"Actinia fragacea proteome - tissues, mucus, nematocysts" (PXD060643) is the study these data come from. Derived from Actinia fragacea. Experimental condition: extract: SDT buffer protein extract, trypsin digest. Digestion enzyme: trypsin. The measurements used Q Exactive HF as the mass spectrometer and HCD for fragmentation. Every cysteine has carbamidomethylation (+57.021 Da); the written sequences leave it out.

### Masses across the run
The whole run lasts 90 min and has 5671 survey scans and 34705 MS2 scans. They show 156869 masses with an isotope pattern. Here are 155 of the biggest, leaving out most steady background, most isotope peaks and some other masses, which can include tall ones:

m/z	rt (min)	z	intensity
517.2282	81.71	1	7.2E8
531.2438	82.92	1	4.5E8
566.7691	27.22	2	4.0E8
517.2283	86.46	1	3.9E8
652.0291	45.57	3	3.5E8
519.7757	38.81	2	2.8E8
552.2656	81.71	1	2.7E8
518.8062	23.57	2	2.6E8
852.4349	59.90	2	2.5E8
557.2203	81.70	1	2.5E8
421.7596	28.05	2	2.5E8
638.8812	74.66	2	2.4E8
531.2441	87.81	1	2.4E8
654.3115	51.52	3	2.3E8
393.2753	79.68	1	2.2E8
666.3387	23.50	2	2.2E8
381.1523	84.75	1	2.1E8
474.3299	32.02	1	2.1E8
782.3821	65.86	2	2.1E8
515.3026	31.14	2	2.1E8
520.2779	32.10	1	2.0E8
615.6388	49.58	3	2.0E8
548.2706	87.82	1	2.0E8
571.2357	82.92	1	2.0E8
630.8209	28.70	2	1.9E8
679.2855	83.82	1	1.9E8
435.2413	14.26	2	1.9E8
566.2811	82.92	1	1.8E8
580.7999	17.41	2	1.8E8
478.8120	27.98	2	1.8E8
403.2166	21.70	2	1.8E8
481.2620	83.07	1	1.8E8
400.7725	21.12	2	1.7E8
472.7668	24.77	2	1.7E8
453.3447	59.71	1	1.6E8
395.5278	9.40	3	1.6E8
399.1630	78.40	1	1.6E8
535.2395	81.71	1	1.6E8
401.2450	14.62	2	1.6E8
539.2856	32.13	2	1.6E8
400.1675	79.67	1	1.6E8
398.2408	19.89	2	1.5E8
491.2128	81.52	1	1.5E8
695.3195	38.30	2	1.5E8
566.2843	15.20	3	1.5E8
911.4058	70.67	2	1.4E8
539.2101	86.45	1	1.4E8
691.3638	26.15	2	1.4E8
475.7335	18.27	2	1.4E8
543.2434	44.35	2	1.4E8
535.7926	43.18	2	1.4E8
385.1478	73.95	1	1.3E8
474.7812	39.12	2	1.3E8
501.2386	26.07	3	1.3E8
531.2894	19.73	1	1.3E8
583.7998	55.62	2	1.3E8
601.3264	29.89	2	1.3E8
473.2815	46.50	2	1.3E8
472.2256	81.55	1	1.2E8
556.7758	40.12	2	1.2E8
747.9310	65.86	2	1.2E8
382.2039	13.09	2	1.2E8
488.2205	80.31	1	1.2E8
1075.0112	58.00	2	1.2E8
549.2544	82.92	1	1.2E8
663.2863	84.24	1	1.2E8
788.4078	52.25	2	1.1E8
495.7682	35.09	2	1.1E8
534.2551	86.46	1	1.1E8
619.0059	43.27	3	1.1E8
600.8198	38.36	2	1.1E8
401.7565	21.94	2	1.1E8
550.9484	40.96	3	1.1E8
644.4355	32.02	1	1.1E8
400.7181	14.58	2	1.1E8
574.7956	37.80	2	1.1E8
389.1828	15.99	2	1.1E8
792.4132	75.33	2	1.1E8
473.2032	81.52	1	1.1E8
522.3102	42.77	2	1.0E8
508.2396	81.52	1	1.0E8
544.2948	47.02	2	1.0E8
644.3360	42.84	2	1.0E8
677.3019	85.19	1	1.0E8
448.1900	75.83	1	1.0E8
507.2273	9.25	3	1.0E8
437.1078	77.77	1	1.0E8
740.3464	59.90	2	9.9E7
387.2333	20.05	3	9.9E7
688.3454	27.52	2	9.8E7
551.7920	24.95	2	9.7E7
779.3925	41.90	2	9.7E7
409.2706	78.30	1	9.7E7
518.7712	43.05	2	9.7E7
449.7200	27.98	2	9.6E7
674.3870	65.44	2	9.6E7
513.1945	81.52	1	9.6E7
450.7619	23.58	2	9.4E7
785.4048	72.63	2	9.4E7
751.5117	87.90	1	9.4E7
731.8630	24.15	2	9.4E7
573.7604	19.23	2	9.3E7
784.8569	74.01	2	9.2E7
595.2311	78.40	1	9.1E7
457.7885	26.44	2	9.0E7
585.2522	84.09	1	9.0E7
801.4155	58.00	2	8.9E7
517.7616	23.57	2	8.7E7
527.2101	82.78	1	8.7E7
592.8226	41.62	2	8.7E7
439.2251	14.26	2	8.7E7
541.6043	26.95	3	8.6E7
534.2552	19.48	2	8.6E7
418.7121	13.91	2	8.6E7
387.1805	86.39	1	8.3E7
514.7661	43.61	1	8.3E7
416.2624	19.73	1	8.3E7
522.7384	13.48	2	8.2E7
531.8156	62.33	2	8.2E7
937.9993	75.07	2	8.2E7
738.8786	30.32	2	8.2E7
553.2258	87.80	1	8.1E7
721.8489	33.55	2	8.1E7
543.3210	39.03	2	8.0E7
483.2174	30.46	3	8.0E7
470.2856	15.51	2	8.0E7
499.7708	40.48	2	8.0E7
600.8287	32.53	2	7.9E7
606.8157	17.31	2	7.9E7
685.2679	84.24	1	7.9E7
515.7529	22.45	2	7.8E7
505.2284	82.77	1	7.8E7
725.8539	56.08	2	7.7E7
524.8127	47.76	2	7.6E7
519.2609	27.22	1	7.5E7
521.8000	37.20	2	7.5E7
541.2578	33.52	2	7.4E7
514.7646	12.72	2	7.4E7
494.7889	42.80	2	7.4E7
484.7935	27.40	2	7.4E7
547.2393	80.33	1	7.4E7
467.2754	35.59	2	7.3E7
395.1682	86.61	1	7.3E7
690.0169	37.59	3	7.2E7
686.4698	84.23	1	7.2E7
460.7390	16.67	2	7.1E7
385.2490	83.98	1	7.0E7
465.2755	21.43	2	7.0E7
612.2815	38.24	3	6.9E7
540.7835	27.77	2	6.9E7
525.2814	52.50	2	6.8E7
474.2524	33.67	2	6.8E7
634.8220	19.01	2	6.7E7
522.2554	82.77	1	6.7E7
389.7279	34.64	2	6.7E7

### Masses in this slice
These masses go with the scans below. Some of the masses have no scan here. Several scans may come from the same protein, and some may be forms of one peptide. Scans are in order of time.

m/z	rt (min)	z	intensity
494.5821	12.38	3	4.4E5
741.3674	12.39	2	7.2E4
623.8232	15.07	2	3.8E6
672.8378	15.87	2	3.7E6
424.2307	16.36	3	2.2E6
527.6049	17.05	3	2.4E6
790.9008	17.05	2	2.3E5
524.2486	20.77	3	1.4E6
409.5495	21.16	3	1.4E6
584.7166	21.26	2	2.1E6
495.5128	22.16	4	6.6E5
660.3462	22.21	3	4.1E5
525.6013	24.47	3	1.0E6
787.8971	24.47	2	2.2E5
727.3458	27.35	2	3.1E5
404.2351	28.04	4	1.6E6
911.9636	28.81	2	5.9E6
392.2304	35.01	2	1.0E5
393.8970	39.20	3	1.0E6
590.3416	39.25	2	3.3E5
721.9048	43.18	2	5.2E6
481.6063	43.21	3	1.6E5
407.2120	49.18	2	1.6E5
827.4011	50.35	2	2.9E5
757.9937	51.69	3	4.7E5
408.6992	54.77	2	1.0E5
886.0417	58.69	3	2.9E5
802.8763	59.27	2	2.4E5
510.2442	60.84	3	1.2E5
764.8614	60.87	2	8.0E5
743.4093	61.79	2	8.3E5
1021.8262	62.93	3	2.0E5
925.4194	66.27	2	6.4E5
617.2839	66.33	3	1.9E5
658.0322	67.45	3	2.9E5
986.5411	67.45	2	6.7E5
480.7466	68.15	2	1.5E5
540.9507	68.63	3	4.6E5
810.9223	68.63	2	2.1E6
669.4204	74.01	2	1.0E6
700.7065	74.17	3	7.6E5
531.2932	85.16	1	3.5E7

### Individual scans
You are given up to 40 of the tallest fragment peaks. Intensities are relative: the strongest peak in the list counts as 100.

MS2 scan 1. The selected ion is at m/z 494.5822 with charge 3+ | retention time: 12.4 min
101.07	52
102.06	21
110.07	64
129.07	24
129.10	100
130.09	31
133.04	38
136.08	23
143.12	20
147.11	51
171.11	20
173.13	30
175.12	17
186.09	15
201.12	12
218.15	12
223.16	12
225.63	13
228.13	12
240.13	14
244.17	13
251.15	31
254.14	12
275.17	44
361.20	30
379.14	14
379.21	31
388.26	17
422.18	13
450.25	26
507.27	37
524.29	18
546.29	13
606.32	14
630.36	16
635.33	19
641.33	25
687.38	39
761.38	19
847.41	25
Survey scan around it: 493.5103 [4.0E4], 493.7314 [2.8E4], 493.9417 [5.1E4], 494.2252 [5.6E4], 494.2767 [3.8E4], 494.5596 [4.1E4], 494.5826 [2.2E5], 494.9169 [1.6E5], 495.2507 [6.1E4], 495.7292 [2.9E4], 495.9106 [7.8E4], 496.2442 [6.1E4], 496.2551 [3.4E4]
Assigned peaks: {"y_1": 147.11, "y_2": 218.15, "y_3": 275.17, "y_4": 388.26, "y_6": 630.36, "y_7": 687.38, "y_8": 847.41, "b_2": 251.15, "b_3": 379.21, "b_4": 450.25, "b_4(2+)": 225.63, "b_5": 507.27, "b_5(2+)": 254.14, "b_6": 635.33, "y_1-H2O": 129.10, "y_1-NH3": 130.09, "y_2-NH3": 201.12, "b_3-H2O": 361.20, "a_2": 223.16, "internal AG": 129.07, "internal IG-CO": 143.12, "internal IG": 171.11, "internal GQ": 186.09, "Q immonium": 101.07, "H immonium": 110.07, "C(cam) immonium": 133.04}
Candidate peptides: {"HLQAGQCGNQIGAK": "secure"}
Protein: Tubulin beta chain (LOC116303497, A0A6P8IPW0, Actinia tenebrosa)

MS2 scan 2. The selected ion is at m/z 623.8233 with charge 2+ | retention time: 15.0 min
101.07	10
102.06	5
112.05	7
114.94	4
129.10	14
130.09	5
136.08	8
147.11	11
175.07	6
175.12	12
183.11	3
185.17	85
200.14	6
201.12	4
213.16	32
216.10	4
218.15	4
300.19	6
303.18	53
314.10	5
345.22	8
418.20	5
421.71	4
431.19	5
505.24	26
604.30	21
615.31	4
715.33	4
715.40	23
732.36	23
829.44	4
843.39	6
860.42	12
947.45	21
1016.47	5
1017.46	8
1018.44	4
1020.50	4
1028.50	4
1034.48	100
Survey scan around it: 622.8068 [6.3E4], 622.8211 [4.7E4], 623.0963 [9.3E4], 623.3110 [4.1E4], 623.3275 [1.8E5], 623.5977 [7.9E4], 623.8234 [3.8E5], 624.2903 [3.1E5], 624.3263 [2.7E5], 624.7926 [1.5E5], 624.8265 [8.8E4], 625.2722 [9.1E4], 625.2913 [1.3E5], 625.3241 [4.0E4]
Assigned peaks: {"y_1": 175.12, "y_2": 303.18, "y_3": 418.20, "y_4": 505.24, "y_5": 604.30, "y_6": 732.36, "y_7": 860.42, "y_8": 947.45, "y_9": 1034.48, "b_2": 213.16, "b_3": 300.19, "b_8": 829.44, "y_6-NH3": 715.33, "y_7-NH3": 843.39, "y_7-H2O(2+)": 421.71, "y_9-H2O": 1016.47, "y_9-NH3": 1017.46, "a_2": 185.17, "parent-NH3(2+)": 615.31, "internal SS": 175.07, "internal IS-H2O": 183.11, "internal IS": 201.12, "internal SQ": 216.10, "internal SSQQ": 431.19, "Q immonium": 101.07}
Candidate peptides: {"VISSQQVSDQR": "secure"}
Protein: Uncharacterized protein LOC116300755 (LOC116300755, A0A6P8IFL6, Actinia tenebrosa)

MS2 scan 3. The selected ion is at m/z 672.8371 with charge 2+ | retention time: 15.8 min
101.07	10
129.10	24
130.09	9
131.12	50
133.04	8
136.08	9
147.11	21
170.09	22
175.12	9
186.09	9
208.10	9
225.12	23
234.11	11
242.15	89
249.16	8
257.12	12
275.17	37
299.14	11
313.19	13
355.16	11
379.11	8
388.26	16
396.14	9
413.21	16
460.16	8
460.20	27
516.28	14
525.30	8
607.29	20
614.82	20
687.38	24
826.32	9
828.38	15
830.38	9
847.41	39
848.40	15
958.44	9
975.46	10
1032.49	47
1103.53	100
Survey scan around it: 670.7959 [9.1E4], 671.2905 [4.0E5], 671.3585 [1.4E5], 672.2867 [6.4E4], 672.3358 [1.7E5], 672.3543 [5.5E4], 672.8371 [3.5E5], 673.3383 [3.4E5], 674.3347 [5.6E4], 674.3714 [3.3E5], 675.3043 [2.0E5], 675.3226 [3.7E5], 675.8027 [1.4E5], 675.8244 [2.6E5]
Compared with scan 1, this peptide measures about 137.07 Da lighter. Recurring here: that scan's y_1, y_3, y_4, y_7 and y_8. Shifted by that mass: that scan's b_3 to 242.15 (b_2 here), b_4 to 313.19 (b_3 here).
Assigned peaks: {"y_1": 147.11, "y_3": 275.17, "y_4": 388.26, "y_7": 687.38, "y_8": 847.41, "y_9": 975.46, "y_10": 1032.49, "y_11": 1103.53, "b_2": 242.15, "b_3": 313.19, "y_1-H2O": 129.10, "y_1-NH3": 130.09, "y_8-NH3": 830.38, "y_9-NH3": 958.44, "b_2-NH3": 225.12, "internal GQ": 186.09, "internal QAG": 257.12, "internal GNQI": 413.21, "internal QCGN": 460.16, "Q immonium": 101.07, "C(cam) immonium": 133.04}
Candidate peptides: {"LQAGQCGNQIGAK": "secure"}
Protein: Tubulin beta chain (LOC116303497, A0A6P8IPW0, Actinia tenebrosa)

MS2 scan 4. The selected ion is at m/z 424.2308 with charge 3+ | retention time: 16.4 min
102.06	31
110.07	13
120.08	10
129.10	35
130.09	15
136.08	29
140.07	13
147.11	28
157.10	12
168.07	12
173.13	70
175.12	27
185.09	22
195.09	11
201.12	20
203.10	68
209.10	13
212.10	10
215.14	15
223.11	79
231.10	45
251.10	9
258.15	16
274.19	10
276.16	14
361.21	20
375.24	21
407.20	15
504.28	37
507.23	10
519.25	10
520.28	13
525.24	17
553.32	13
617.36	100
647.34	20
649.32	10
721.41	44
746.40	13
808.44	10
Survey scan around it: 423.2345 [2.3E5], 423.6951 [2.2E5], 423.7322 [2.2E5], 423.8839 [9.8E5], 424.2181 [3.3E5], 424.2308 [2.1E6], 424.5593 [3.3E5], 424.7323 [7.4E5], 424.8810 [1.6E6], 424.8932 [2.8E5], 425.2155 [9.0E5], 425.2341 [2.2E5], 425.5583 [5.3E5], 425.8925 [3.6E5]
Assigned peaks: no assignments
Candidate peptides: none found

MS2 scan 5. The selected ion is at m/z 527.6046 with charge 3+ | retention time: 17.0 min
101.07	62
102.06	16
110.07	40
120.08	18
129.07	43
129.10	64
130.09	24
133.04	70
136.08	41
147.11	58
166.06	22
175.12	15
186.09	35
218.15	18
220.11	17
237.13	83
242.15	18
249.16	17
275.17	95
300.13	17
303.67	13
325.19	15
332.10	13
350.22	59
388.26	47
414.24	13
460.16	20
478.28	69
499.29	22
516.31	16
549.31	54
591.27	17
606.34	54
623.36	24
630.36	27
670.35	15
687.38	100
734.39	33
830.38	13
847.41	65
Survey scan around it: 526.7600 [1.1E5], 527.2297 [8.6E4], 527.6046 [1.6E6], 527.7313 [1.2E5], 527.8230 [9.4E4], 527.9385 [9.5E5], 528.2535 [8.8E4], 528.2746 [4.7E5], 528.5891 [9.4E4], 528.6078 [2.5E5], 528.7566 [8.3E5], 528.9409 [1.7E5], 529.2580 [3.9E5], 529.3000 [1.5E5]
Compared with scan 1, the neutral mass is about 99.07 Da heavier. The peaks in common include scan 1's y_1, y_2, y_3, y_4, y_6, y_7 and y_8. Moved by the same mass, divided by the ion's charge: that scan's b_2 to 350.22 (b_3 here), b_3 to 478.28 (b_4 here), b_4 to 549.31 (b_5 here), b_5 to 606.34 (b_6 here), b_5(2+) to 303.67 (b_6(2+) here).
Assigned peaks: {"y_1": 147.11, "y_2": 218.15, "y_3": 275.17, "y_4": 388.26, "y_5": 516.31, "y_6": 630.36, "y_7": 687.38, "y_8": 847.41, "b_2": 237.13, "b_3": 350.22, "b_4": 478.28, "b_5": 549.31, "b_6": 606.34, "b_6(2+)": 303.67, "b_7": 734.39, "y_1-H2O": 129.10, "y_1-NH3": 130.09, "y_5-NH3": 499.29, "y_7-NH3": 670.35, "y_8-NH3": 830.38, "internal AG": 129.07, "internal GQ": 186.09, "internal LQ": 242.15, "internal GNQ": 300.13, "internal CGN": 332.10, "internal QCGN": 460.16, "Q immonium": 101.07, "H immonium": 110.07, "C(cam) immonium": 133.04}
Candidate peptides: {"VHLQAGQCGNQIGAK": "secure"}
Protein: Tubulin beta chain (LOC116303497, A0A6P8IPW0, Actinia tenebrosa)

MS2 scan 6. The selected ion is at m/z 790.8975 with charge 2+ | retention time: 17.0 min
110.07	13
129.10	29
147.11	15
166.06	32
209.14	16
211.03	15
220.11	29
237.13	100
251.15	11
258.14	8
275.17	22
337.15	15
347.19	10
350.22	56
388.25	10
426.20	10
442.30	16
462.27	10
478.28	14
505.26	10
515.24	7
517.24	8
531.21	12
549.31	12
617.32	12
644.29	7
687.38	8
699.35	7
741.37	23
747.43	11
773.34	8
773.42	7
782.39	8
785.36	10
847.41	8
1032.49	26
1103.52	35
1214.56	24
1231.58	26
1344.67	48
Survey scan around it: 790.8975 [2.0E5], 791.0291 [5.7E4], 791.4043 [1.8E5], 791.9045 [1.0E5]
The same neutral mass as scan 5, at another charge and at about the same time. The peaks in common include that scan's b_3, b_4, b_5, y_1, y_3, y_4, y_7 and y_8.
Assigned peaks: {"y_1": 147.11, "y_3": 275.17, "y_4": 388.25, "y_7": 687.38, "y_8": 847.41, "y_10": 1032.49, "y_11": 1103.52, "y_12": 1231.58, "y_13": 1344.67, "y_14(2+)": 741.37, "b_2": 237.13, "b_3": 350.22, "b_4": 478.28, "b_5": 549.31, "y_1-H2O": 129.10, "y_3-NH3": 258.14, "y_12-NH3": 1214.56, "a_2": 209.14, "parent-NH3(2+)": 782.39, "internal HL": 251.15, "H immonium": 110.07}
Candidate peptides: {"VHLQAGQCGNQIGAK": "probable"}
Protein: Tubulin beta chain (LOC116303497, A0A6P8IPW0, Actinia tenebrosa)

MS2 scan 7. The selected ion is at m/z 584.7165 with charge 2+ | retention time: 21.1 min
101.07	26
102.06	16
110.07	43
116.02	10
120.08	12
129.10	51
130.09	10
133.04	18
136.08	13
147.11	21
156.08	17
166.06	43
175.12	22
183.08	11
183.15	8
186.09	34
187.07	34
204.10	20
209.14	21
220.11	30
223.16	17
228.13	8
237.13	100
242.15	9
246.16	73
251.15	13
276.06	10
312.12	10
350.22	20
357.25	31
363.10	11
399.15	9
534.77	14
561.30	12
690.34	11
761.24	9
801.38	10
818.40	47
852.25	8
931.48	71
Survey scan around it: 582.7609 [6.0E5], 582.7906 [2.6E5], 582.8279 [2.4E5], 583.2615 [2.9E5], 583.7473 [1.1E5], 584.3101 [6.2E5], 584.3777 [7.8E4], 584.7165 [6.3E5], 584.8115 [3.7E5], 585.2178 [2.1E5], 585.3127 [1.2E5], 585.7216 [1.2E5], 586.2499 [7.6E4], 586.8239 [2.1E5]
Assigned peaks: {"y_2": 204.10, "b_7": 852.25, "y_2-H2O": 186.09, "y_2-NH3": 187.07, "b_2-H2O": 183.08, "b_3-H2O": 312.12, "b_4-H2O": 399.15, "a_1": 102.06, "Q immonium": 101.07, "C(cam) immonium": 133.04}
Candidate peptides: {"EAESCDCLQG": "uncertain"}
Protein: Tubulin beta chain (LOC116303497, A0A6P8IPW0, Actinia tenebrosa), if the peptide is right

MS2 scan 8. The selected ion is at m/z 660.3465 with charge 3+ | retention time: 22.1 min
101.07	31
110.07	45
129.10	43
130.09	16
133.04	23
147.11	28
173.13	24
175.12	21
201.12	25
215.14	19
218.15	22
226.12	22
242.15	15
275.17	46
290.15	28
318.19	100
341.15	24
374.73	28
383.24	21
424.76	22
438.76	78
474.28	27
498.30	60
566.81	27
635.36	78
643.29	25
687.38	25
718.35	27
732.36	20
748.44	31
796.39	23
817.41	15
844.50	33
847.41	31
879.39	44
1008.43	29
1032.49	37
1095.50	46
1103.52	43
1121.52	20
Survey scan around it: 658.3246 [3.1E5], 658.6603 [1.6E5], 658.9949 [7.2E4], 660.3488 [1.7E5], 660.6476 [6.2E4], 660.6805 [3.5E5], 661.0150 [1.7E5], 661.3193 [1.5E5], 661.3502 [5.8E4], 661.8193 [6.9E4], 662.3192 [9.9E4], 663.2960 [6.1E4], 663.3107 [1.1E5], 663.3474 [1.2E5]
Compared with scan 5, the neutral mass is about 398.23 Da heavier. Recurring here: that scan's y_1, y_2, y_3, y_7 and y_8. Moved by the same mass: that scan's b_2 to 635.36 (b_5 here), b_3 to 748.44 (b_6 here).
Assigned peaks: {"y_1": 147.11, "y_2": 218.15, "y_3": 275.17, "y_7": 687.38, "y_8": 847.41, "y_10": 1032.49, "y_11": 1103.52, "b_4": 498.30, "b_5": 635.36, "b_5(2+)": 318.19, "b_6": 748.44, "b_6(2+)": 374.73, "b_7(2+)": 438.76, "b_8(2+)": 474.28, "b_10(2+)": 566.81, "b_13(2+)": 732.36, "b_14(2+)": 796.39, "y_1-H2O": 129.10, "y_1-NH3": 130.09, "y_2-NH3": 201.12, "internal LQ": 242.15, "Q immonium": 101.07, "H immonium": 110.07, "C(cam) immonium": 133.04}
Candidate peptides: {"REIVHLQAGQCGNQIGAK": "secure"}
Protein: Tubulin beta chain (LOC116303497, A0A6P8IPW0, Actinia tenebrosa)

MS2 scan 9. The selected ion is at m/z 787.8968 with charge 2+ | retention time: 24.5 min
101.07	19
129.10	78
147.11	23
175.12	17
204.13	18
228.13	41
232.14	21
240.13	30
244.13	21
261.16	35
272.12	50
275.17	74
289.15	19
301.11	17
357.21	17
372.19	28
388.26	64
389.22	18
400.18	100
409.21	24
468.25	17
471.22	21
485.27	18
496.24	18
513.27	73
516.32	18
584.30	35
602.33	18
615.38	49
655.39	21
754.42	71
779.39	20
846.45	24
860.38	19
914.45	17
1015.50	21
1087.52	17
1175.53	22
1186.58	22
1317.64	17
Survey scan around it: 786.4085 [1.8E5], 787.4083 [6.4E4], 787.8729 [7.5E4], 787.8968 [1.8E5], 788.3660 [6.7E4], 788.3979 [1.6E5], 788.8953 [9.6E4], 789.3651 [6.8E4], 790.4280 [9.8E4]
Assigned peaks: {"y_1": 147.11, "y_2": 261.16, "y_3": 389.22, "y_5": 602.33, "y_7": 846.45, "y_11": 1317.64, "b_3": 357.21, "b_7": 860.38, "b_9": 1087.52, "b_10": 1186.58, "y_1-H2O": 129.10, "y_2-NH3": 244.13, "y_3-NH3": 372.19, "b_2-H2O": 240.13, "parent-NH3(2+)": 779.39, "Q immonium": 101.07}
Candidate peptides: {"KEVDEQMLNVQNK": "secure"}
Protein: Tubulin beta chain (LOC116303497, A0A6P8IPW0, Actinia tenebrosa)

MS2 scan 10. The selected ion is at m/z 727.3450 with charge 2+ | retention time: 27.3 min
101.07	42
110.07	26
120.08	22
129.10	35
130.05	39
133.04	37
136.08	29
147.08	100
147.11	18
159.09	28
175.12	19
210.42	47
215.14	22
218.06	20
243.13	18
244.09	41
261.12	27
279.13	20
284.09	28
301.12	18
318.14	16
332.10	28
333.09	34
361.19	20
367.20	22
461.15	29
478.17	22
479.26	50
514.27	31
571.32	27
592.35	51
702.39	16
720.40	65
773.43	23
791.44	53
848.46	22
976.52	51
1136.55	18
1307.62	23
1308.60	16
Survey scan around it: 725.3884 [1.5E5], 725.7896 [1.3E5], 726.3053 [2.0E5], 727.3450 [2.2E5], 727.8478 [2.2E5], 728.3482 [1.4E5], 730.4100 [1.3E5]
Assigned peaks: {"y_1": 147.08, "y_2": 261.12, "y_3": 318.14, "y_4": 478.17, "b_2": 243.13, "b_4": 479.26, "b_5": 592.35, "b_6": 720.40, "b_7": 791.44, "b_8": 848.46, "b_9": 976.52, "b_10": 1136.55, "b_12": 1307.62, "y_1-NH3": 130.05, "y_2-NH3": 244.09, "y_3-NH3": 301.12, "y_4-NH3": 461.15, "b_6-H2O": 702.39, "b_7-H2O": 773.43, "a_2": 215.14, "internal CG": 218.06, "internal CGN": 332.10, "Q immonium": 101.07, "H immonium": 110.07, "C(cam) immonium": 133.04}
Candidate peptides: {"EIVHLQAGQCGNQ": "secure"}
Protein: Tubulin beta chain (LOC116303497, A0A6P8IPW0, Actinia tenebrosa)

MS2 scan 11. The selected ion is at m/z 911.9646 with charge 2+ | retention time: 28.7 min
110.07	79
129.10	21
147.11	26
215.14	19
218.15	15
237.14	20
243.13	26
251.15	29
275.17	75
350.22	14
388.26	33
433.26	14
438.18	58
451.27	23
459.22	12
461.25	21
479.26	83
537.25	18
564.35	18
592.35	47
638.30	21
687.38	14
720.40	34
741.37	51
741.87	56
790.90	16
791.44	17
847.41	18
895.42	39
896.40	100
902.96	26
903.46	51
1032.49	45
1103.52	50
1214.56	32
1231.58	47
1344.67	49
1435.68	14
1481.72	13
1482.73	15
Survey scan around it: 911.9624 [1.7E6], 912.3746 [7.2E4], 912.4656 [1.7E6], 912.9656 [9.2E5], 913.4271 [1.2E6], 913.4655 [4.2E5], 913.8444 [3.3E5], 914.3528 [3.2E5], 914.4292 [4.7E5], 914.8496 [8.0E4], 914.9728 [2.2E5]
Relative to scan 8, this peptide measures about 156.10 Da lighter. Shared peaks include that scan's y_1, y_2, y_3, y_7, y_8, y_10 and y_11. Shifted by that mass: that scan's b_5 to 479.26 (b_4 here), b_6 to 592.35 (b_5 here).
Assigned peaks: {"y_1": 147.11, "y_2": 218.15, "y_3": 275.17, "y_4": 388.26, "y_7": 687.38, "y_8": 847.41, "y_10": 1032.49, "y_11": 1103.52, "y_12": 1231.58, "y_13": 1344.67, "y_14": 1481.72, "y_14(2+)": 741.37, "y_15(2+)": 790.90, "b_2": 243.13, "b_4": 479.26, "b_5": 592.35, "b_6": 720.40, "b_7": 791.44, "b_13": 1435.68, "y_1-H2O": 129.10, "y_12-NH3": 1214.56, "b_4-H2O": 461.25, "a_2": 215.14, "a_4": 451.27, "a_5": 564.35, "parent-H2O(2+)": 902.96, "parent-NH3(2+)": 903.46, "internal VH": 237.14, "internal HL": 251.15, "internal IVH": 350.22, "H immonium": 110.07, "y_14(2+) M+1": 741.87, "y_14 M+1": 1482.73}
Candidate peptides: {"EIVHLQAGQCGNQIGAK": "secure"}
Protein: Tubulin beta chain (LOC116303497, A0A6P8IPW0, Actinia tenebrosa)

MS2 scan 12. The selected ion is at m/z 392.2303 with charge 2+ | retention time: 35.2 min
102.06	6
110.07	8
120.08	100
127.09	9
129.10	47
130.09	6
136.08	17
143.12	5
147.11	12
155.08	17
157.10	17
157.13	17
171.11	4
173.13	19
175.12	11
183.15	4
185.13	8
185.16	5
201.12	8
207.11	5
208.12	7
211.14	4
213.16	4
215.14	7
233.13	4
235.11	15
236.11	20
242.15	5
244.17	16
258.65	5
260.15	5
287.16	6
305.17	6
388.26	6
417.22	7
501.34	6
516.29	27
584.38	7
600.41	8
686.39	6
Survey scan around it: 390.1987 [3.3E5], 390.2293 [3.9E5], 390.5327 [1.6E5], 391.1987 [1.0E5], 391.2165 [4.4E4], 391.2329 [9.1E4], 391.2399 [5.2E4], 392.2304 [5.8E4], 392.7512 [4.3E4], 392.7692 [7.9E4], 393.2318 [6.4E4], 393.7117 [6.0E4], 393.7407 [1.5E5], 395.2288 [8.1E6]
Assigned peaks: no assignments
Candidate peptides: no confident match

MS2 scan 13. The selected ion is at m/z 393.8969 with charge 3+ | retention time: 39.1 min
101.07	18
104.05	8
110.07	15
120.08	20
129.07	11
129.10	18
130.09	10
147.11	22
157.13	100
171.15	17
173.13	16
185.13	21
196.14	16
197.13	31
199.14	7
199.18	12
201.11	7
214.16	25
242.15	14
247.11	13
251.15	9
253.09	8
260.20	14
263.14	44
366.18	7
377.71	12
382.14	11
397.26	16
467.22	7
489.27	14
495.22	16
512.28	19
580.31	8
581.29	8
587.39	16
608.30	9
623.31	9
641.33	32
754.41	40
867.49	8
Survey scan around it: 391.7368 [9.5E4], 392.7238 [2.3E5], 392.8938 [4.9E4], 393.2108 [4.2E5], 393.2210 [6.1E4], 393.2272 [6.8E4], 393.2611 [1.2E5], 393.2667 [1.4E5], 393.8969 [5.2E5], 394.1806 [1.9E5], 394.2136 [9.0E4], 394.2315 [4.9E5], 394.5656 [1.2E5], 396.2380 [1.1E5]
Assigned peaks: {"y_1": 147.11, "y_2": 260.20, "y_3": 397.26, "y_4": 512.28, "y_5": 641.33, "y_6": 754.41, "y_6(2+)": 377.71, "y_7": 867.49, "b_2": 185.13, "y_1-H2O": 129.10, "y_1-NH3": 130.09, "y_5-H2O": 623.31, "y_8-H2O(2+)": 489.27, "a_2": 157.13, "internal LQ-CO": 214.16, "internal LQ": 242.15, "internal HL": 251.15, "internal DH": 253.09, "internal DHL": 366.18, "internal EDH": 382.14, "internal LEDH": 495.22, "Q immonium": 101.07, "H immonium": 110.07}
Candidate peptides: {"ALQILEDHLK": "secure"}
Protein: Protein-L-isoaspartate O-methyltransferase (LOC116293416, A0A6P8HNT2, Actinia tenebrosa)

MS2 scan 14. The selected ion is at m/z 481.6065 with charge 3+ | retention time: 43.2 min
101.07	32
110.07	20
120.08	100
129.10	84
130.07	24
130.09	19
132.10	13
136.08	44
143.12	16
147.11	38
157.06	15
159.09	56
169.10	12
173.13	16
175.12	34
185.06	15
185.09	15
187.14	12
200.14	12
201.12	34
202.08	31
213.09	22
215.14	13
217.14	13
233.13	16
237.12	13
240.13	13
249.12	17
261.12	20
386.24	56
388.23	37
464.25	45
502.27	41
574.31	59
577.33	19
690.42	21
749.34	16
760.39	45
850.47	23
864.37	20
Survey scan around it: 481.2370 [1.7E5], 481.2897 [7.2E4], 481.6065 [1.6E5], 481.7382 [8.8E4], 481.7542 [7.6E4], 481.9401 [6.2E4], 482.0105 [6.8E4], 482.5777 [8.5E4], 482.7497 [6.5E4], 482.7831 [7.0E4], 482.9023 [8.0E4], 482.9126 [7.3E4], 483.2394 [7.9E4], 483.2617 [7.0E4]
Assigned peaks: {"y_1": 147.11, "y_4": 386.24, "b_2": 261.12, "b_4": 502.27, "y_1-H2O": 129.10, "y_1-NH3": 130.09, "y_2-H2O": 200.14, "y_2-NH3": 201.12, "a_2": 233.13, "internal PAA": 240.13, "Q immonium": 101.07, "Y immonium": 136.08}
Candidate peptides: {"PYLQVQTNIPAAK": "probable"}
Protein: L-dopachrome isomerase (LOC116288847, A0A6P8HG44, Actinia tenebrosa)

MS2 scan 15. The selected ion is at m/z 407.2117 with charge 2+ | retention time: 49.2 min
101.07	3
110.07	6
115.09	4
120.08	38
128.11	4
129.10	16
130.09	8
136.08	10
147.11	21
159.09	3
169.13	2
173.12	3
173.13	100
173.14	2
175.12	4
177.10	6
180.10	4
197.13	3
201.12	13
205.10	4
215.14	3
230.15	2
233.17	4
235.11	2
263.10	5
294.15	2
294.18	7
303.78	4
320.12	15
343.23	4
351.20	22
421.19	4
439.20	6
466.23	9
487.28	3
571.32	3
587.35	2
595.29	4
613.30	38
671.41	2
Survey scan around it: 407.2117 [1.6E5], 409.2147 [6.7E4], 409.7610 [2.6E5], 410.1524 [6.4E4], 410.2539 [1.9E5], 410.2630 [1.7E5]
Assigned peaks: {"y_1": 147.11, "y_2": 294.18, "y_3": 351.20, "y_4": 466.23, "y_5": 613.30, "b_2": 201.12, "y_1-H2O": 129.10, "y_1-NH3": 130.09, "y_5-H2O": 595.29, "a_2": 173.13, "internal GF-CO": 177.10, "internal GF": 205.10, "internal FD-CO": 235.11, "internal FD": 263.10, "internal FDG": 320.12, "F immonium": 120.08}
Candidate peptides: {"SIFDGFK": "secure"}
Protein: 4-hydroxy-2-oxoglutarate aldolase, mitochondrial (LOC116307006, A0A6P8J0M2, Actinia tenebrosa)

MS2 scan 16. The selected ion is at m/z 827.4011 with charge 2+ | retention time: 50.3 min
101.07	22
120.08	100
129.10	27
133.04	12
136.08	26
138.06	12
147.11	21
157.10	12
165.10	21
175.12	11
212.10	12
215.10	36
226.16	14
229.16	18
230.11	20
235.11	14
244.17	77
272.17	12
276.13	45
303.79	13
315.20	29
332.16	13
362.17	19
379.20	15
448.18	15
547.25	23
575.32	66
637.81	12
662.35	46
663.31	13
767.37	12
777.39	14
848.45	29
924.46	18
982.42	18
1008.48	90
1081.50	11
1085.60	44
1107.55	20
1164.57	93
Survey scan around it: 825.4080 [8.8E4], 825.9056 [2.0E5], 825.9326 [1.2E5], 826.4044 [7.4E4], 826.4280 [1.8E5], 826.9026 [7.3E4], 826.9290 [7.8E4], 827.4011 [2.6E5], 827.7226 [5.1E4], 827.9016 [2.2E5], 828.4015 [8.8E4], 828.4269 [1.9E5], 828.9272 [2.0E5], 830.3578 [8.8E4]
Assigned peaks: {"y_1": 147.11, "y_2": 244.17, "y_3": 315.20, "y_5": 575.32, "y_6": 662.35, "y_8": 848.45, "y_9": 1008.48, "y_10": 1107.55, "y_11": 1164.57, "b_2": 215.10, "b_3": 362.17, "b_5": 547.25, "y_1-H2O": 129.10, "y_2-H2O": 226.16, "y_12-H2O(2+)": 637.81, "internal GV": 157.10, "internal YA": 235.11, "internal FQ": 276.13, "internal PYA": 332.16, "internal DFQG": 448.18, "Q immonium": 101.07, "F immonium": 120.08, "C(cam) immonium": 133.04, "Y immonium": 136.08}
Candidate peptides: {"VDFQGVCSVSPYAPK": "secure"}
Protein: Uncharacterized protein LOC116286765 (LOC116286765, A0A6P8H0H0, Actinia tenebrosa)

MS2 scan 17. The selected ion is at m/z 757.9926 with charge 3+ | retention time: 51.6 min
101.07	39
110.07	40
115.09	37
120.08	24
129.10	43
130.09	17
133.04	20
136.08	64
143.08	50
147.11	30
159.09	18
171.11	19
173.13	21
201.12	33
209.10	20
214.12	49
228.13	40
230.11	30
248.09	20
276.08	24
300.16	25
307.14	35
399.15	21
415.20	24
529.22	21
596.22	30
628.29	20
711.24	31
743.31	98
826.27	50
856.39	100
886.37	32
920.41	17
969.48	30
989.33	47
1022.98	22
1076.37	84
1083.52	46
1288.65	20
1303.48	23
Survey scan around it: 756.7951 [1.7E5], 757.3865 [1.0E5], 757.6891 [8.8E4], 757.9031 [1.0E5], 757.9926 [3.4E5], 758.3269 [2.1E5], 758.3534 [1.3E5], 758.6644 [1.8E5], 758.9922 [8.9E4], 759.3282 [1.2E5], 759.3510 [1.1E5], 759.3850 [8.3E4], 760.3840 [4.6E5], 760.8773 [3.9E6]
Assigned peaks: no assignments
Candidate peptides: no peptide assigned

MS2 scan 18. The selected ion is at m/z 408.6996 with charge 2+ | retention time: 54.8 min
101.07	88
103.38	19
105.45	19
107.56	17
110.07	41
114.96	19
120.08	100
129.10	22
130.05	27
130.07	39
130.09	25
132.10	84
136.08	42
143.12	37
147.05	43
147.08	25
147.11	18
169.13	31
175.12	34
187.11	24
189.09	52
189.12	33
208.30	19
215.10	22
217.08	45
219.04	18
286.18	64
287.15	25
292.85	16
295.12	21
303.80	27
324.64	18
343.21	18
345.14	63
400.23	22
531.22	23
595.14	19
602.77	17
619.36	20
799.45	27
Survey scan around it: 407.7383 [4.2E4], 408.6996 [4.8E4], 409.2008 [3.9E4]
Assigned peaks: {"y_1": 132.10, "y_2": 189.12, "y_3": 286.18, "b_2": 217.08, "b_3": 345.14, "b_4": 531.22, "a_2": 189.09, "Q immonium": 101.07}
Candidate peptides: {"SEQWPGI": "probable"}
Protein: Protein-L-isoaspartate O-methyltransferase (LOC116293416, A0A6P8HNT2, Actinia tenebrosa)

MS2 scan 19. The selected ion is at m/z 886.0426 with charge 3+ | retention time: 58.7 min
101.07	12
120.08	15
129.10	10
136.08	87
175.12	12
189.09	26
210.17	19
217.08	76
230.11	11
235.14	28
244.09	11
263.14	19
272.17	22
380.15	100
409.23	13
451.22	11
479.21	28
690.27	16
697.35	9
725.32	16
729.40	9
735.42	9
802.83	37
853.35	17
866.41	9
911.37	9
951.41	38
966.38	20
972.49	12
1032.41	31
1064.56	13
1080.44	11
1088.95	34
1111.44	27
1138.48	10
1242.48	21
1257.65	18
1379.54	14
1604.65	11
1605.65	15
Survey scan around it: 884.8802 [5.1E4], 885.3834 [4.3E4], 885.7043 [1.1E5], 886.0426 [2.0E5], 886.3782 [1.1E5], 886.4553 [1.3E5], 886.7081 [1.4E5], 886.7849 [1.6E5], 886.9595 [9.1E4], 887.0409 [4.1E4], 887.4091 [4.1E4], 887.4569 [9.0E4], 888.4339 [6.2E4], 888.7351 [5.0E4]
Assigned peaks: {"y_1": 175.12, "y_5": 725.32, "y_7": 951.41, "y_8": 1111.44, "y_9": 1242.48, "y_10": 1379.54, "y_10(2+)": 690.27, "y_12": 1604.65, "y_12(2+)": 802.83, "y_13(2+)": 853.35, "y_16(2+)": 1032.41, "y_17(2+)": 1088.95, "y_18(2+)": 1138.48, "b_2": 217.08, "b_3": 380.15, "b_4": 479.21, "y_15-NH3(2+)": 966.38, "y_17-NH3(2+)": 1080.44, "a_2": 189.09, "a_4": 451.22, "internal YV-CO": 235.14, "internal DQ": 244.09, "internal YV": 263.14, "Q immonium": 101.07, "F immonium": 120.08, "Y immonium": 136.08, "y_12 M+1": 1605.65}
Candidate peptides: {"SEYVIDQDTPQHMCPEGFWCR as its M+1 isotope": "secure"}
Protein: Uncharacterized protein LOC116300755 (LOC116300755, A0A6P8IFL6, Actinia tenebrosa)

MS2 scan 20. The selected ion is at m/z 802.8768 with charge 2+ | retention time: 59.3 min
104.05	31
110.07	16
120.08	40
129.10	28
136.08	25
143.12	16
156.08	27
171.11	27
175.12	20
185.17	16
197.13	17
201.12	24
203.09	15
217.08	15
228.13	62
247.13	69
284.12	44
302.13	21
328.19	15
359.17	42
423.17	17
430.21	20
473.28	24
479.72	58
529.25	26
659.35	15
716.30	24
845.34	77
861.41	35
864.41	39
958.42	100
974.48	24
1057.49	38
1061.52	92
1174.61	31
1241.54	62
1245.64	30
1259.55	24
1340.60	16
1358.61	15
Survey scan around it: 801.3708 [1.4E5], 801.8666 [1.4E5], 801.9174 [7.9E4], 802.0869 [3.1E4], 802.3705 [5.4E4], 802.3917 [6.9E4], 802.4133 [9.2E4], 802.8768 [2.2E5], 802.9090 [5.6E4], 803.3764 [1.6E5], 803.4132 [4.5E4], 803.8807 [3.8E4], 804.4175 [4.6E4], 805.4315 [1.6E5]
Assigned peaks: {"y_2": 247.13, "b_7": 716.30, "b_8": 845.34, "b_8(2+)": 423.17, "b_9": 958.42, "b_9(2+)": 479.72, "b_10": 1057.49, "b_10(2+)": 529.25, "b_12": 1259.55, "b_13": 1358.61, "y_3-H2O": 328.19, "b_12-H2O": 1241.54, "b_13-H2O": 1340.60, "internal VDS-H2O": 284.12, "internal VDS": 302.13, "H immonium": 110.07, "Y immonium": 136.08}
Candidate peptides: {"GHYTEGAELVDSVLD": "probable"}
Protein: Tubulin beta chain (LOC116303497, A0A6P8IPW0, Actinia tenebrosa)

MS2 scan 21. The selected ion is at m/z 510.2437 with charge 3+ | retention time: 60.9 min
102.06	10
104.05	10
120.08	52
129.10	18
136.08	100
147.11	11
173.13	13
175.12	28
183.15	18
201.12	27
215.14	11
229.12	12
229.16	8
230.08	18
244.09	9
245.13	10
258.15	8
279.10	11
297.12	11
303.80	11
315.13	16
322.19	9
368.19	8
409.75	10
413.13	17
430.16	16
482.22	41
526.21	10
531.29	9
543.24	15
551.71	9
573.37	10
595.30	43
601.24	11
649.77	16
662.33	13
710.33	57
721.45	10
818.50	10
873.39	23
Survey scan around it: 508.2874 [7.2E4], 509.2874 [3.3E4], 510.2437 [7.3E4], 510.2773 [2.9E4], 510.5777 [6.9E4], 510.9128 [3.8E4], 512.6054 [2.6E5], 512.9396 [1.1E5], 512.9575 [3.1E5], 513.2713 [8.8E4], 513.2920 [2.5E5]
Assigned peaks: {"y_1": 175.12, "y_2": 322.19, "y_3": 482.22, "y_4": 595.30, "y_5": 710.33, "y_6": 873.39, "b_2": 229.12, "b_5": 543.24, "b_5-NH3": 526.21, "a_2": 201.12, "internal DN": 230.08, "internal NE": 244.09, "internal YD": 279.10, "internal NEA-H2O": 297.12, "internal NEA": 315.13, "internal DNEA": 430.16, "E immonium": 102.06, "F immonium": 120.08, "Y immonium": 136.08}
Candidate peptides: {"IDNEALYDICFR": "secure"}
Protein: Tubulin beta chain (LOC116303497, A0A6P8IPW0, Actinia tenebrosa)

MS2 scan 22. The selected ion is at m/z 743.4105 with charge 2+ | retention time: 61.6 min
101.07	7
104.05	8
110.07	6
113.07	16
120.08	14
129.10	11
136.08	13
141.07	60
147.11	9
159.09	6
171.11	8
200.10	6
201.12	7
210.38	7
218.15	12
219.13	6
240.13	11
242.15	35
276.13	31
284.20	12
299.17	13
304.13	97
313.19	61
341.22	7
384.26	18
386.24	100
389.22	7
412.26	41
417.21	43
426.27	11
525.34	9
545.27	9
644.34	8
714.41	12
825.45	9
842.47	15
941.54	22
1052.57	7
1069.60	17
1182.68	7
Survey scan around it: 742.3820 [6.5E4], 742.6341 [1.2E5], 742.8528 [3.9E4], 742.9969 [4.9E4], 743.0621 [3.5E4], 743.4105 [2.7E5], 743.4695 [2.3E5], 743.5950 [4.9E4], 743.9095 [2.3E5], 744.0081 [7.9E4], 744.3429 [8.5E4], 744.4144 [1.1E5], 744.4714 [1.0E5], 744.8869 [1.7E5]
Relative to scan 14, this peptide measures about 43.01 Da heavier. The peaks in common include scan 14's y_1 and y_4. Shifted by that mass: scan 14's b_2 to 304.13, b_4 to 545.27.
Assigned peaks: {"y_1": 147.11, "y_2": 218.15, "y_4": 386.24, "y_7": 714.41, "y_8": 842.47, "y_9": 941.54, "y_10": 1069.60, "y_11": 1182.68, "b_1": 141.07, "b_2": 304.13, "b_3": 417.21, "b_4": 545.27, "b_5": 644.34, "y_1-H2O": 129.10, "y_2-NH3": 201.12, "y_8-NH3": 825.45, "y_10-NH3": 1052.57, "a_1": 113.07, "a_2": 276.13, "a_3": 389.22, "internal PAA": 240.13, "internal LQ": 242.15, "internal LQV": 341.22, "Q immonium": 101.07, "Y immonium": 136.08}
Candidate peptides: {"[Carbamyl]-PYLQVQTNIPAAK": "probable"}
Protein: L-dopachrome isomerase (LOC116288847, A0A6P8HG44, Actinia tenebrosa)

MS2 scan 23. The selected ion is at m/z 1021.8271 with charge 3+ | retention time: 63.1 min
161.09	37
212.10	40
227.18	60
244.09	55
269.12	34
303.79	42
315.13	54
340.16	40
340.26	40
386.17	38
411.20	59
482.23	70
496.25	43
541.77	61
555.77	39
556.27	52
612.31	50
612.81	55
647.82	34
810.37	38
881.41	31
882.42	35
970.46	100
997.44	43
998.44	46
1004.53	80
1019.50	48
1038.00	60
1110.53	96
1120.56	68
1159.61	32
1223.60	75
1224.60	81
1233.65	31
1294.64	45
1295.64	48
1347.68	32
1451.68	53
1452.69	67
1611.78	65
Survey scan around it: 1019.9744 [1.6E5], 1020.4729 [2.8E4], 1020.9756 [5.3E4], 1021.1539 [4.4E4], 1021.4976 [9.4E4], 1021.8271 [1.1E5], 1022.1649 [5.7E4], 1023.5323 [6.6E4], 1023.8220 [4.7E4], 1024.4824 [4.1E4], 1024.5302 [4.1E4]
Assigned peaks: no assignments
Candidate peptides: unidentified

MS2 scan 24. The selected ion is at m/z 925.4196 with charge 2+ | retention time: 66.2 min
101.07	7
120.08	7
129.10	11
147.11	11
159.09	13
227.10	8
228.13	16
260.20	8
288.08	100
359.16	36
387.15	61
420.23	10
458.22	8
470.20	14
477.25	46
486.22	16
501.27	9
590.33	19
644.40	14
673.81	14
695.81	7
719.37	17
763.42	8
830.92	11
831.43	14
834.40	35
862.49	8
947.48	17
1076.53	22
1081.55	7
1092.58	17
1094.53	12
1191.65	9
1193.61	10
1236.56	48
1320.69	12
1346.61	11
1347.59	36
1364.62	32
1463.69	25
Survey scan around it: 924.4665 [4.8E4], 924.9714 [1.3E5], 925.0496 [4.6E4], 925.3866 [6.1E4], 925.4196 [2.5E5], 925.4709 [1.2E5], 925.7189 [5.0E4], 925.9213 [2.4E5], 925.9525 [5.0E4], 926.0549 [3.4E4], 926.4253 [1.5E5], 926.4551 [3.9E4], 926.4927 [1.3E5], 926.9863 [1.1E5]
Assigned peaks: {"y_1": 147.11, "y_2": 260.20, "y_3": 420.23, "y_4": 477.25, "y_5": 590.33, "y_6": 719.37, "y_7": 834.40, "y_8": 947.48, "y_9": 1076.53, "y_10": 1236.56, "y_11": 1364.62, "y_12": 1463.69, "b_3": 288.08, "b_4": 387.15, "b_5": 486.22, "y_1-H2O": 129.10, "y_11-H2O": 1346.61, "y_11-NH3": 1347.59, "y_11-H2O(2+)": 673.81, "a_4": 359.16, "a_5": 458.22, "internal VQ": 228.13, "Q immonium": 101.07}
Candidate peptides: {"DGDVVQCEIDEIGCIK": "secure"}
Protein: Fumarylacetoacetate hydrolase domain-containing protein 2-like (LOC116302201, A0A6P8IKK9, Actinia tenebrosa)

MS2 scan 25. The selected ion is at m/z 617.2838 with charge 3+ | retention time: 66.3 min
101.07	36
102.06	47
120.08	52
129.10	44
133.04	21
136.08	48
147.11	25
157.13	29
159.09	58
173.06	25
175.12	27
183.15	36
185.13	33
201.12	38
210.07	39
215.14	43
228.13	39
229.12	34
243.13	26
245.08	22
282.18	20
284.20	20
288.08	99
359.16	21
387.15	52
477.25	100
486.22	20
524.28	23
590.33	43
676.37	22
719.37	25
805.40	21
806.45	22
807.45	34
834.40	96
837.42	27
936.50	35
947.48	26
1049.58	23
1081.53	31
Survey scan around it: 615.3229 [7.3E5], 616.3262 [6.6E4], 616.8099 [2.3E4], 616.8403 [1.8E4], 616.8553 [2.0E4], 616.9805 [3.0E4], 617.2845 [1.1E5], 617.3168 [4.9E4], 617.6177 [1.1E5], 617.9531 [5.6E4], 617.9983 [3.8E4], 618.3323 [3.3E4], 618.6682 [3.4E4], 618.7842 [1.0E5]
The same neutral mass as scan 24, at another charge and at about the same time. Shared peaks include scan 24's b_4, b_5, y_1, y_4, y_5, y_6, y_7 and y_8.
Assigned peaks: {"y_1": 147.11, "y_4": 477.25, "y_5": 590.33, "y_6": 719.37, "y_7": 834.40, "y_8": 947.48, "b_2": 173.06, "b_3": 288.08, "b_4": 387.15, "b_5": 486.22, "y_1-H2O": 129.10, "a_4": 359.16, "Q immonium": 101.07, "E immonium": 102.06, "C(cam) immonium": 133.04}
Candidate peptides: {"DGDVVQCEIDEIGCIK": "secure"}
Protein: Fumarylacetoacetate hydrolase domain-containing protein 2-like (LOC116302201, A0A6P8IKK9, Actinia tenebrosa)

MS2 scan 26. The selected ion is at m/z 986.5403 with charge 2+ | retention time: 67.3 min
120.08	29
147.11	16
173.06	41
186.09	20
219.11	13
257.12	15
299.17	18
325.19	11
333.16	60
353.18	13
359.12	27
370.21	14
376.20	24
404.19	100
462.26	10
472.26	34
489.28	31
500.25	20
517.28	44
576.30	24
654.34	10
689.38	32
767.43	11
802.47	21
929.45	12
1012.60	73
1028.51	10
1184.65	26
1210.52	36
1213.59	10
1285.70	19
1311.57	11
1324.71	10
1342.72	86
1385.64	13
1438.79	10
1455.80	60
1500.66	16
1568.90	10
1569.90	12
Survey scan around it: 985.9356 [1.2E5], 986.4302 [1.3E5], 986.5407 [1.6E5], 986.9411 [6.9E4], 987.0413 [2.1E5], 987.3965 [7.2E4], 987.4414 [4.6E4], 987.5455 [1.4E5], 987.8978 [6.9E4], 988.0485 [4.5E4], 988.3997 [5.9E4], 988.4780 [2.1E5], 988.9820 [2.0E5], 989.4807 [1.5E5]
Assigned peaks: {"y_1": 147.11, "y_4": 462.26, "y_5": 576.30, "y_6": 689.38, "y_7": 802.47, "y_9": 1012.60, "y_11": 1184.65, "y_12": 1285.70, "y_13": 1342.72, "y_14": 1455.80, "y_15": 1568.90, "b_2": 219.11, "b_3": 333.16, "b_4": 404.19, "b_5": 517.28, "y_13-H2O": 1324.71, "y_14-NH3": 1438.79, "b_5-NH3": 500.25, "a_4": 376.20, "a_5": 489.28, "internal GD": 173.06, "internal AN": 186.09, "internal ANA": 257.12, "internal NAI": 299.17, "internal ANAI": 370.21, "F immonium": 120.08, "y_15 M+1": 1569.90}
Candidate peptides: {"FANAIIGTGDPIILNSEVK": "secure"}
Protein: Fumarylacetoacetate hydrolase domain-containing protein 2-like (LOC116302201, A0A6P8IKK9, Actinia tenebrosa)

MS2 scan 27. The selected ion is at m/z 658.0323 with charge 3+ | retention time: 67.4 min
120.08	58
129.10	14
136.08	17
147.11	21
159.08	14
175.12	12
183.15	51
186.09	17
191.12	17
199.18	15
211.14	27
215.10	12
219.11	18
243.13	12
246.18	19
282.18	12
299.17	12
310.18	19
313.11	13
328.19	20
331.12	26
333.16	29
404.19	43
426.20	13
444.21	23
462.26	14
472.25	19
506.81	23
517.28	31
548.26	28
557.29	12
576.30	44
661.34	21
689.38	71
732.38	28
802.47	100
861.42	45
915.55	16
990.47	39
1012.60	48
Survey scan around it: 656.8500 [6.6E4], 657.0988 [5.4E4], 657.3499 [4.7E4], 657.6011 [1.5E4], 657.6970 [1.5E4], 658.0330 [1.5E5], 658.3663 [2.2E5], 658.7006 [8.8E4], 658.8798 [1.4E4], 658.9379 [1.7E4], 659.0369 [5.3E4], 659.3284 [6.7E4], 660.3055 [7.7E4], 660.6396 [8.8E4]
The same neutral mass as scan 26, at another charge and at about the same time. Shared peaks include scan 26's b_4, b_5, y_1, y_4, y_5, y_6, y_7 and y_9.
Assigned peaks: {"y_1": 147.11, "y_2": 246.18, "y_4": 462.26, "y_5": 576.30, "y_6": 689.38, "y_7": 802.47, "y_8": 915.55, "y_9": 1012.60, "y_9(2+)": 506.81, "b_2": 219.11, "b_3": 333.16, "b_4": 404.19, "b_5": 517.28, "y_1-H2O": 129.10, "a_2": 191.12, "internal GT": 159.08, "internal PI-CO": 183.15, "internal AN": 186.09, "internal PI": 211.14, "internal NAI": 299.17, "internal NSE-H2O": 313.11, "internal NSE": 331.12, "internal LNSE": 444.21, "F immonium": 120.08}
Candidate peptides: {"FANAIIGTGDPIILNSEVK": "secure"}
Protein: Fumarylacetoacetate hydrolase domain-containing protein 2-like (LOC116302201, A0A6P8IKK9, Actinia tenebrosa)

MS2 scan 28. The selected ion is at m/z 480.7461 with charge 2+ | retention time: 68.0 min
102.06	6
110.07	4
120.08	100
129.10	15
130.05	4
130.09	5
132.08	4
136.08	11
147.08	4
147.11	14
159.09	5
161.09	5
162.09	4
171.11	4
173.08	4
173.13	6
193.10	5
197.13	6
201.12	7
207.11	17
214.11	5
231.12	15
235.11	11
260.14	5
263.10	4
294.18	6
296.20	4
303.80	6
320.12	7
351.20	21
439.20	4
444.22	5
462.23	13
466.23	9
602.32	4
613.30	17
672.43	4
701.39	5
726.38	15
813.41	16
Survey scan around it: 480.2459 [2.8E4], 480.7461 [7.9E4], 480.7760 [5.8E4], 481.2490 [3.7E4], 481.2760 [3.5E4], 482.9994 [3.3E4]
Compared with scan 15, the neutral mass is about 147.07 Da heavier. The peaks in common include scan 15's y_1, y_2, y_3, y_4 and y_5.
Assigned peaks: {"y_1": 147.11, "y_2": 294.18, "y_3": 351.20, "y_4": 466.23, "y_5": 613.30, "y_6": 726.38, "y_7": 813.41, "b_2": 235.11, "y_1-H2O": 129.10, "y_1-NH3": 130.09, "a_2": 207.11, "internal SI-CO": 173.13, "internal SI": 201.12, "internal FD": 263.10, "internal FDG": 320.12, "F immonium": 120.08}
Candidate peptides: {"FSIFDGFK": "secure"}
Protein: 4-hydroxy-2-oxoglutarate aldolase, mitochondrial (LOC116307006, A0A6P8J0M2, Actinia tenebrosa)

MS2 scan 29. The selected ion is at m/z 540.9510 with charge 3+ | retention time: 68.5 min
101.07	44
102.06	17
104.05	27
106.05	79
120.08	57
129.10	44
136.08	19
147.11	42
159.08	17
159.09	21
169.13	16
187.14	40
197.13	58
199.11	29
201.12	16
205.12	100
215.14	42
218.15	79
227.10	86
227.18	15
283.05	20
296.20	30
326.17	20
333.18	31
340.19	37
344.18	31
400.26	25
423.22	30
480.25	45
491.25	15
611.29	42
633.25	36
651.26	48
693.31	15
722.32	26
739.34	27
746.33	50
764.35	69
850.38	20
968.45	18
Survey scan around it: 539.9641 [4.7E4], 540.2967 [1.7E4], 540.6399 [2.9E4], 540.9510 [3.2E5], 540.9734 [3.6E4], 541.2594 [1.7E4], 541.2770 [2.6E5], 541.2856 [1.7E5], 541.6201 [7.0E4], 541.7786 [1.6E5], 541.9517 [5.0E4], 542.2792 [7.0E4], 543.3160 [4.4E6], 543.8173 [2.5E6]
Assigned peaks: {"y_1": 147.11, "y_2": 218.15, "y_3": 333.18, "y_4": 480.25, "y_5": 611.29, "y_6": 739.34, "y_8": 968.45, "b_2": 215.14, "y_1-H2O": 129.10, "y_2-NH3": 201.12, "y_6-NH3": 722.32, "y_7-NH3": 850.38, "b_2-H2O": 197.13, "b_3-H2O": 296.20, "a_2": 187.14, "internal PE-CO": 199.11, "internal PE": 227.10, "internal VPE": 326.17, "internal PEL": 340.19, "internal ELT": 344.18, "Q immonium": 101.07, "E immonium": 102.06, "M immonium": 104.05, "F immonium": 120.08}
Candidate peptides: {"LTVPELTQQMFDAK": "secure"}
Protein: Tubulin beta chain (LOC116303497, A0A6P8IPW0, Actinia tenebrosa)

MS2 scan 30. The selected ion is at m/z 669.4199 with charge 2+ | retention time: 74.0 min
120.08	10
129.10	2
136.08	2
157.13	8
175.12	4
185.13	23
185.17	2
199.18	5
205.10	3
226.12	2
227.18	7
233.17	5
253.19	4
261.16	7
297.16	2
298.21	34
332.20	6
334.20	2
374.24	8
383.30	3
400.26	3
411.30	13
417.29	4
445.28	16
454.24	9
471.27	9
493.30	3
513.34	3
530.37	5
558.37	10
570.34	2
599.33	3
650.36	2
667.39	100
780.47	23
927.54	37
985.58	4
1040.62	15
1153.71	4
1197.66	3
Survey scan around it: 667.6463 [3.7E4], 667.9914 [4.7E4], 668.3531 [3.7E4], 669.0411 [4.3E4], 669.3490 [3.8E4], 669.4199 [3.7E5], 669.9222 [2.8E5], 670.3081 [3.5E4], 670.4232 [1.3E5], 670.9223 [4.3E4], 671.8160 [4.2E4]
Assigned peaks: {"y_1": 175.12, "y_4": 471.27, "y_5": 570.34, "y_6": 667.39, "y_6(2+)": 334.20, "y_7": 780.47, "y_8": 927.54, "y_9": 1040.62, "y_10": 1153.71, "b_2": 185.13, "b_3": 298.21, "b_4": 411.30, "b_5": 558.37, "y_4-NH3": 454.24, "y_6-NH3": 650.36, "a_2": 157.13, "a_4": 383.30, "a_5": 530.37, "internal II-CO": 199.18, "internal PQ": 226.12, "internal II": 227.18, "internal IF-CO": 233.17, "internal IF": 261.16, "internal PQA": 297.16, "internal IIF": 374.24, "F immonium": 120.08}
Candidate peptides: {"AIIIFIPVPQAR": "secure"}
Protein: 40S ribosomal protein S7 (LOC116296372, A0A6P8HXZ5, Actinia tenebrosa)

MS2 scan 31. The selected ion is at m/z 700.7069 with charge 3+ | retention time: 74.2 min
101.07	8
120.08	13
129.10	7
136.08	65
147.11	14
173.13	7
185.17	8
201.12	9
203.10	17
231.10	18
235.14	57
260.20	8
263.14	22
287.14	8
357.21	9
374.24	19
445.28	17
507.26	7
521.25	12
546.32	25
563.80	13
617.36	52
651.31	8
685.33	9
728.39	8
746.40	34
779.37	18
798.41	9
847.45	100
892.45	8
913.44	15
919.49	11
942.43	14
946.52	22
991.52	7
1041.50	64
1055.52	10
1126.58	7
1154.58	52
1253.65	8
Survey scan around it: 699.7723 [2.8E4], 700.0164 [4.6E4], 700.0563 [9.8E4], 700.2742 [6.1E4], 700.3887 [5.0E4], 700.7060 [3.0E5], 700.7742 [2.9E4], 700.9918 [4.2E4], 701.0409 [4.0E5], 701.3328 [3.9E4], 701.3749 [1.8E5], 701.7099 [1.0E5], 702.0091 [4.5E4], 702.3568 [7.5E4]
Assigned peaks: {"y_1": 147.11, "y_2": 260.20, "y_3": 374.24, "y_4": 445.28, "y_5": 546.32, "y_6": 617.36, "y_7": 746.40, "y_8": 847.45, "y_9": 946.52, "y_17(2+)": 919.49, "b_2": 263.14, "b_6": 685.33, "b_7": 798.41, "b_8": 913.44, "b_9": 1041.50, "b_9(2+)": 521.25, "b_10": 1154.58, "b_11": 1253.65, "y_1-H2O": 129.10, "y_3-NH3": 357.21, "y_7-H2O": 728.39, "a_2": 235.14, "a_10": 1126.58, "internal VT-CO": 173.13, "internal VT": 201.12, "internal TE-CO": 203.10, "internal TE": 231.10, "internal TAN": 287.14, "Q immonium": 101.07, "Y immonium": 136.08}
Candidate peptides: {"VYGIDHIDQLVTEATANIK": "secure"}
Protein: Protein-L-isoaspartate O-methyltransferase (LOC116293416, A0A6P8HNT2, Actinia tenebrosa)

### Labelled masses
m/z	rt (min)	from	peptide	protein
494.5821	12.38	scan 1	HLQAGQCGNQIGAK	Tubulin beta chain (A0A6P8IPW0)
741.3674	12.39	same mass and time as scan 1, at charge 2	HLQAGQCGNQIGAK	Tubulin beta chain (A0A6P8IPW0)
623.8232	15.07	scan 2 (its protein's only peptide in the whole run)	VISSQQVSDQR	Uncharacterized protein LOC116300755 (A0A6P8IFL6) (rests on one peptide)
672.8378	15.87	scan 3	LQAGQCGNQIGAK	Tubulin beta chain (A0A6P8IPW0)
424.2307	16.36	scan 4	not assigned	-
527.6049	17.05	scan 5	VHLQAGQCGNQIGAK	Tubulin beta chain (A0A6P8IPW0)
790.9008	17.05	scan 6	VHLQAGQCGNQIGAK	Tubulin beta chain (A0A6P8IPW0)
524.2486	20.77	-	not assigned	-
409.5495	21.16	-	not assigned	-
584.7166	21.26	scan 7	EAESCDCLQG (uncertain)	Tubulin beta chain (A0A6P8IPW0), if the peptide is right
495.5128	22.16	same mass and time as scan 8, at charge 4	REIVHLQAGQCGNQIGAK	Tubulin beta chain (A0A6P8IPW0)
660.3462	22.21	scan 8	REIVHLQAGQCGNQIGAK	Tubulin beta chain (A0A6P8IPW0)
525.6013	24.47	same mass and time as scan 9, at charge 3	KEVDEQMLNVQNK	Tubulin beta chain (A0A6P8IPW0)
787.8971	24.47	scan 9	KEVDEQMLNVQNK	Tubulin beta chain (A0A6P8IPW0)
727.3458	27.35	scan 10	EIVHLQAGQCGNQ	Tubulin beta chain (A0A6P8IPW0)
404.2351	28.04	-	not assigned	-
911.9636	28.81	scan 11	EIVHLQAGQCGNQIGAK	Tubulin beta chain (A0A6P8IPW0)
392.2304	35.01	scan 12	not assigned	-
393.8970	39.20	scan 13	ALQILEDHLK	Protein-L-isoaspartate O-methyltransferase (A0A6P8HNT2)
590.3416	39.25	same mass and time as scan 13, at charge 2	ALQILEDHLK	Protein-L-isoaspartate O-methyltransferase (A0A6P8HNT2)
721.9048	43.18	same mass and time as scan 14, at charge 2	PYLQVQTNIPAAK	L-dopachrome isomerase (A0A6P8HG44)
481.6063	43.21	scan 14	PYLQVQTNIPAAK	L-dopachrome isomerase (A0A6P8HG44)
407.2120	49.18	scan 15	SIFDGFK	4-hydroxy-2-oxoglutarate aldolase, mitochondrial (A0A6P8J0M2)
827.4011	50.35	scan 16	VDFQGVCSVSPYAPK	Uncharacterized protein LOC116286765 (A0A6P8H0H0)
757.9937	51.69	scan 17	not assigned	-
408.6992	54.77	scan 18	SEQWPGI	Protein-L-isoaspartate O-methyltransferase (A0A6P8HNT2)
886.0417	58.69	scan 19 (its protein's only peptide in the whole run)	SEYVIDQDTPQHMCPEGFWCR as its M+1 isotope	Uncharacterized protein LOC116300755 (A0A6P8IFL6) (rests on one peptide)
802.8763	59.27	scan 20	GHYTEGAELVDSVLD	Tubulin beta chain (A0A6P8IPW0)
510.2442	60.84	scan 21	IDNEALYDICFR	Tubulin beta chain (A0A6P8IPW0)
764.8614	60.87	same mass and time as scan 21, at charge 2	IDNEALYDICFR	Tubulin beta chain (A0A6P8IPW0)
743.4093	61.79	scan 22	[Carbamyl]-PYLQVQTNIPAAK	L-dopachrome isomerase (A0A6P8HG44)
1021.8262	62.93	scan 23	not assigned	-
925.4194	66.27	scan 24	DGDVVQCEIDEIGCIK	Fumarylacetoacetate hydrolase domain-containing protein 2-like (A0A6P8IKK9)
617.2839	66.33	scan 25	DGDVVQCEIDEIGCIK	Fumarylacetoacetate hydrolase domain-containing protein 2-like (A0A6P8IKK9)
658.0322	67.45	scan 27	FANAIIGTGDPIILNSEVK	Fumarylacetoacetate hydrolase domain-containing protein 2-like (A0A6P8IKK9)
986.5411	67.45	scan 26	FANAIIGTGDPIILNSEVK	Fumarylacetoacetate hydrolase domain-containing protein 2-like (A0A6P8IKK9)
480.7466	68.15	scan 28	FSIFDGFK	4-hydroxy-2-oxoglutarate aldolase, mitochondrial (A0A6P8J0M2)
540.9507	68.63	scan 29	LTVPELTQQMFDAK	Tubulin beta chain (A0A6P8IPW0)
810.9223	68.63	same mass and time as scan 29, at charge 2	LTVPELTQQMFDAK	Tubulin beta chain (A0A6P8IPW0)
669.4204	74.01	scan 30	AIIIFIPVPQAR	40S ribosomal protein S7 (A0A6P8HXZ5)
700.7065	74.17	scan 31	VYGIDHIDQLVTEATANIK	Protein-L-isoaspartate O-methyltransferase (A0A6P8HNT2)
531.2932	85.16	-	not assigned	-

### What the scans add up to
- Scans 1, 3, 5, 6, 8, 9, 10, 11, 20, 21 and 29: 10 peptides of Tubulin beta chain (LOC116303497, A0A6P8IPW0, Actinia tenebrosa). These scans cover residues 2-19, 104-118, 202-213, 284-297 and 324-336 of its 447 residues. Scan 7 may belong here too.
- Scans 2 and 19: 2 peptides of Uncharacterized protein LOC116300755 (LOC116300755, A0A6P8IFL6, Actinia tenebrosa). These scans cover residues 152-172 and 175-185 of its 214 residues.
- Scans 13, 18 and 31: 3 peptides of Protein-L-isoaspartate O-methyltransferase (LOC116293416, A0A6P8HNT2, Actinia tenebrosa). These scans cover residues 85-94, 123-141 and 237-243 of its 246 residues.
- Scans 15 and 28: 2 peptides of 4-hydroxy-2-oxoglutarate aldolase, mitochondrial (LOC116307006, A0A6P8J0M2, Actinia tenebrosa). These scans cover residues 352-359 of its 359 residues.
- Scans 24, 25, 26 and 27: 2 peptides of Fumarylacetoacetate hydrolase domain-containing protein 2-like (LOC116302201, A0A6P8IKK9, Actinia tenebrosa). These scans cover residues 108-126 and 267-282 of its 288 residues.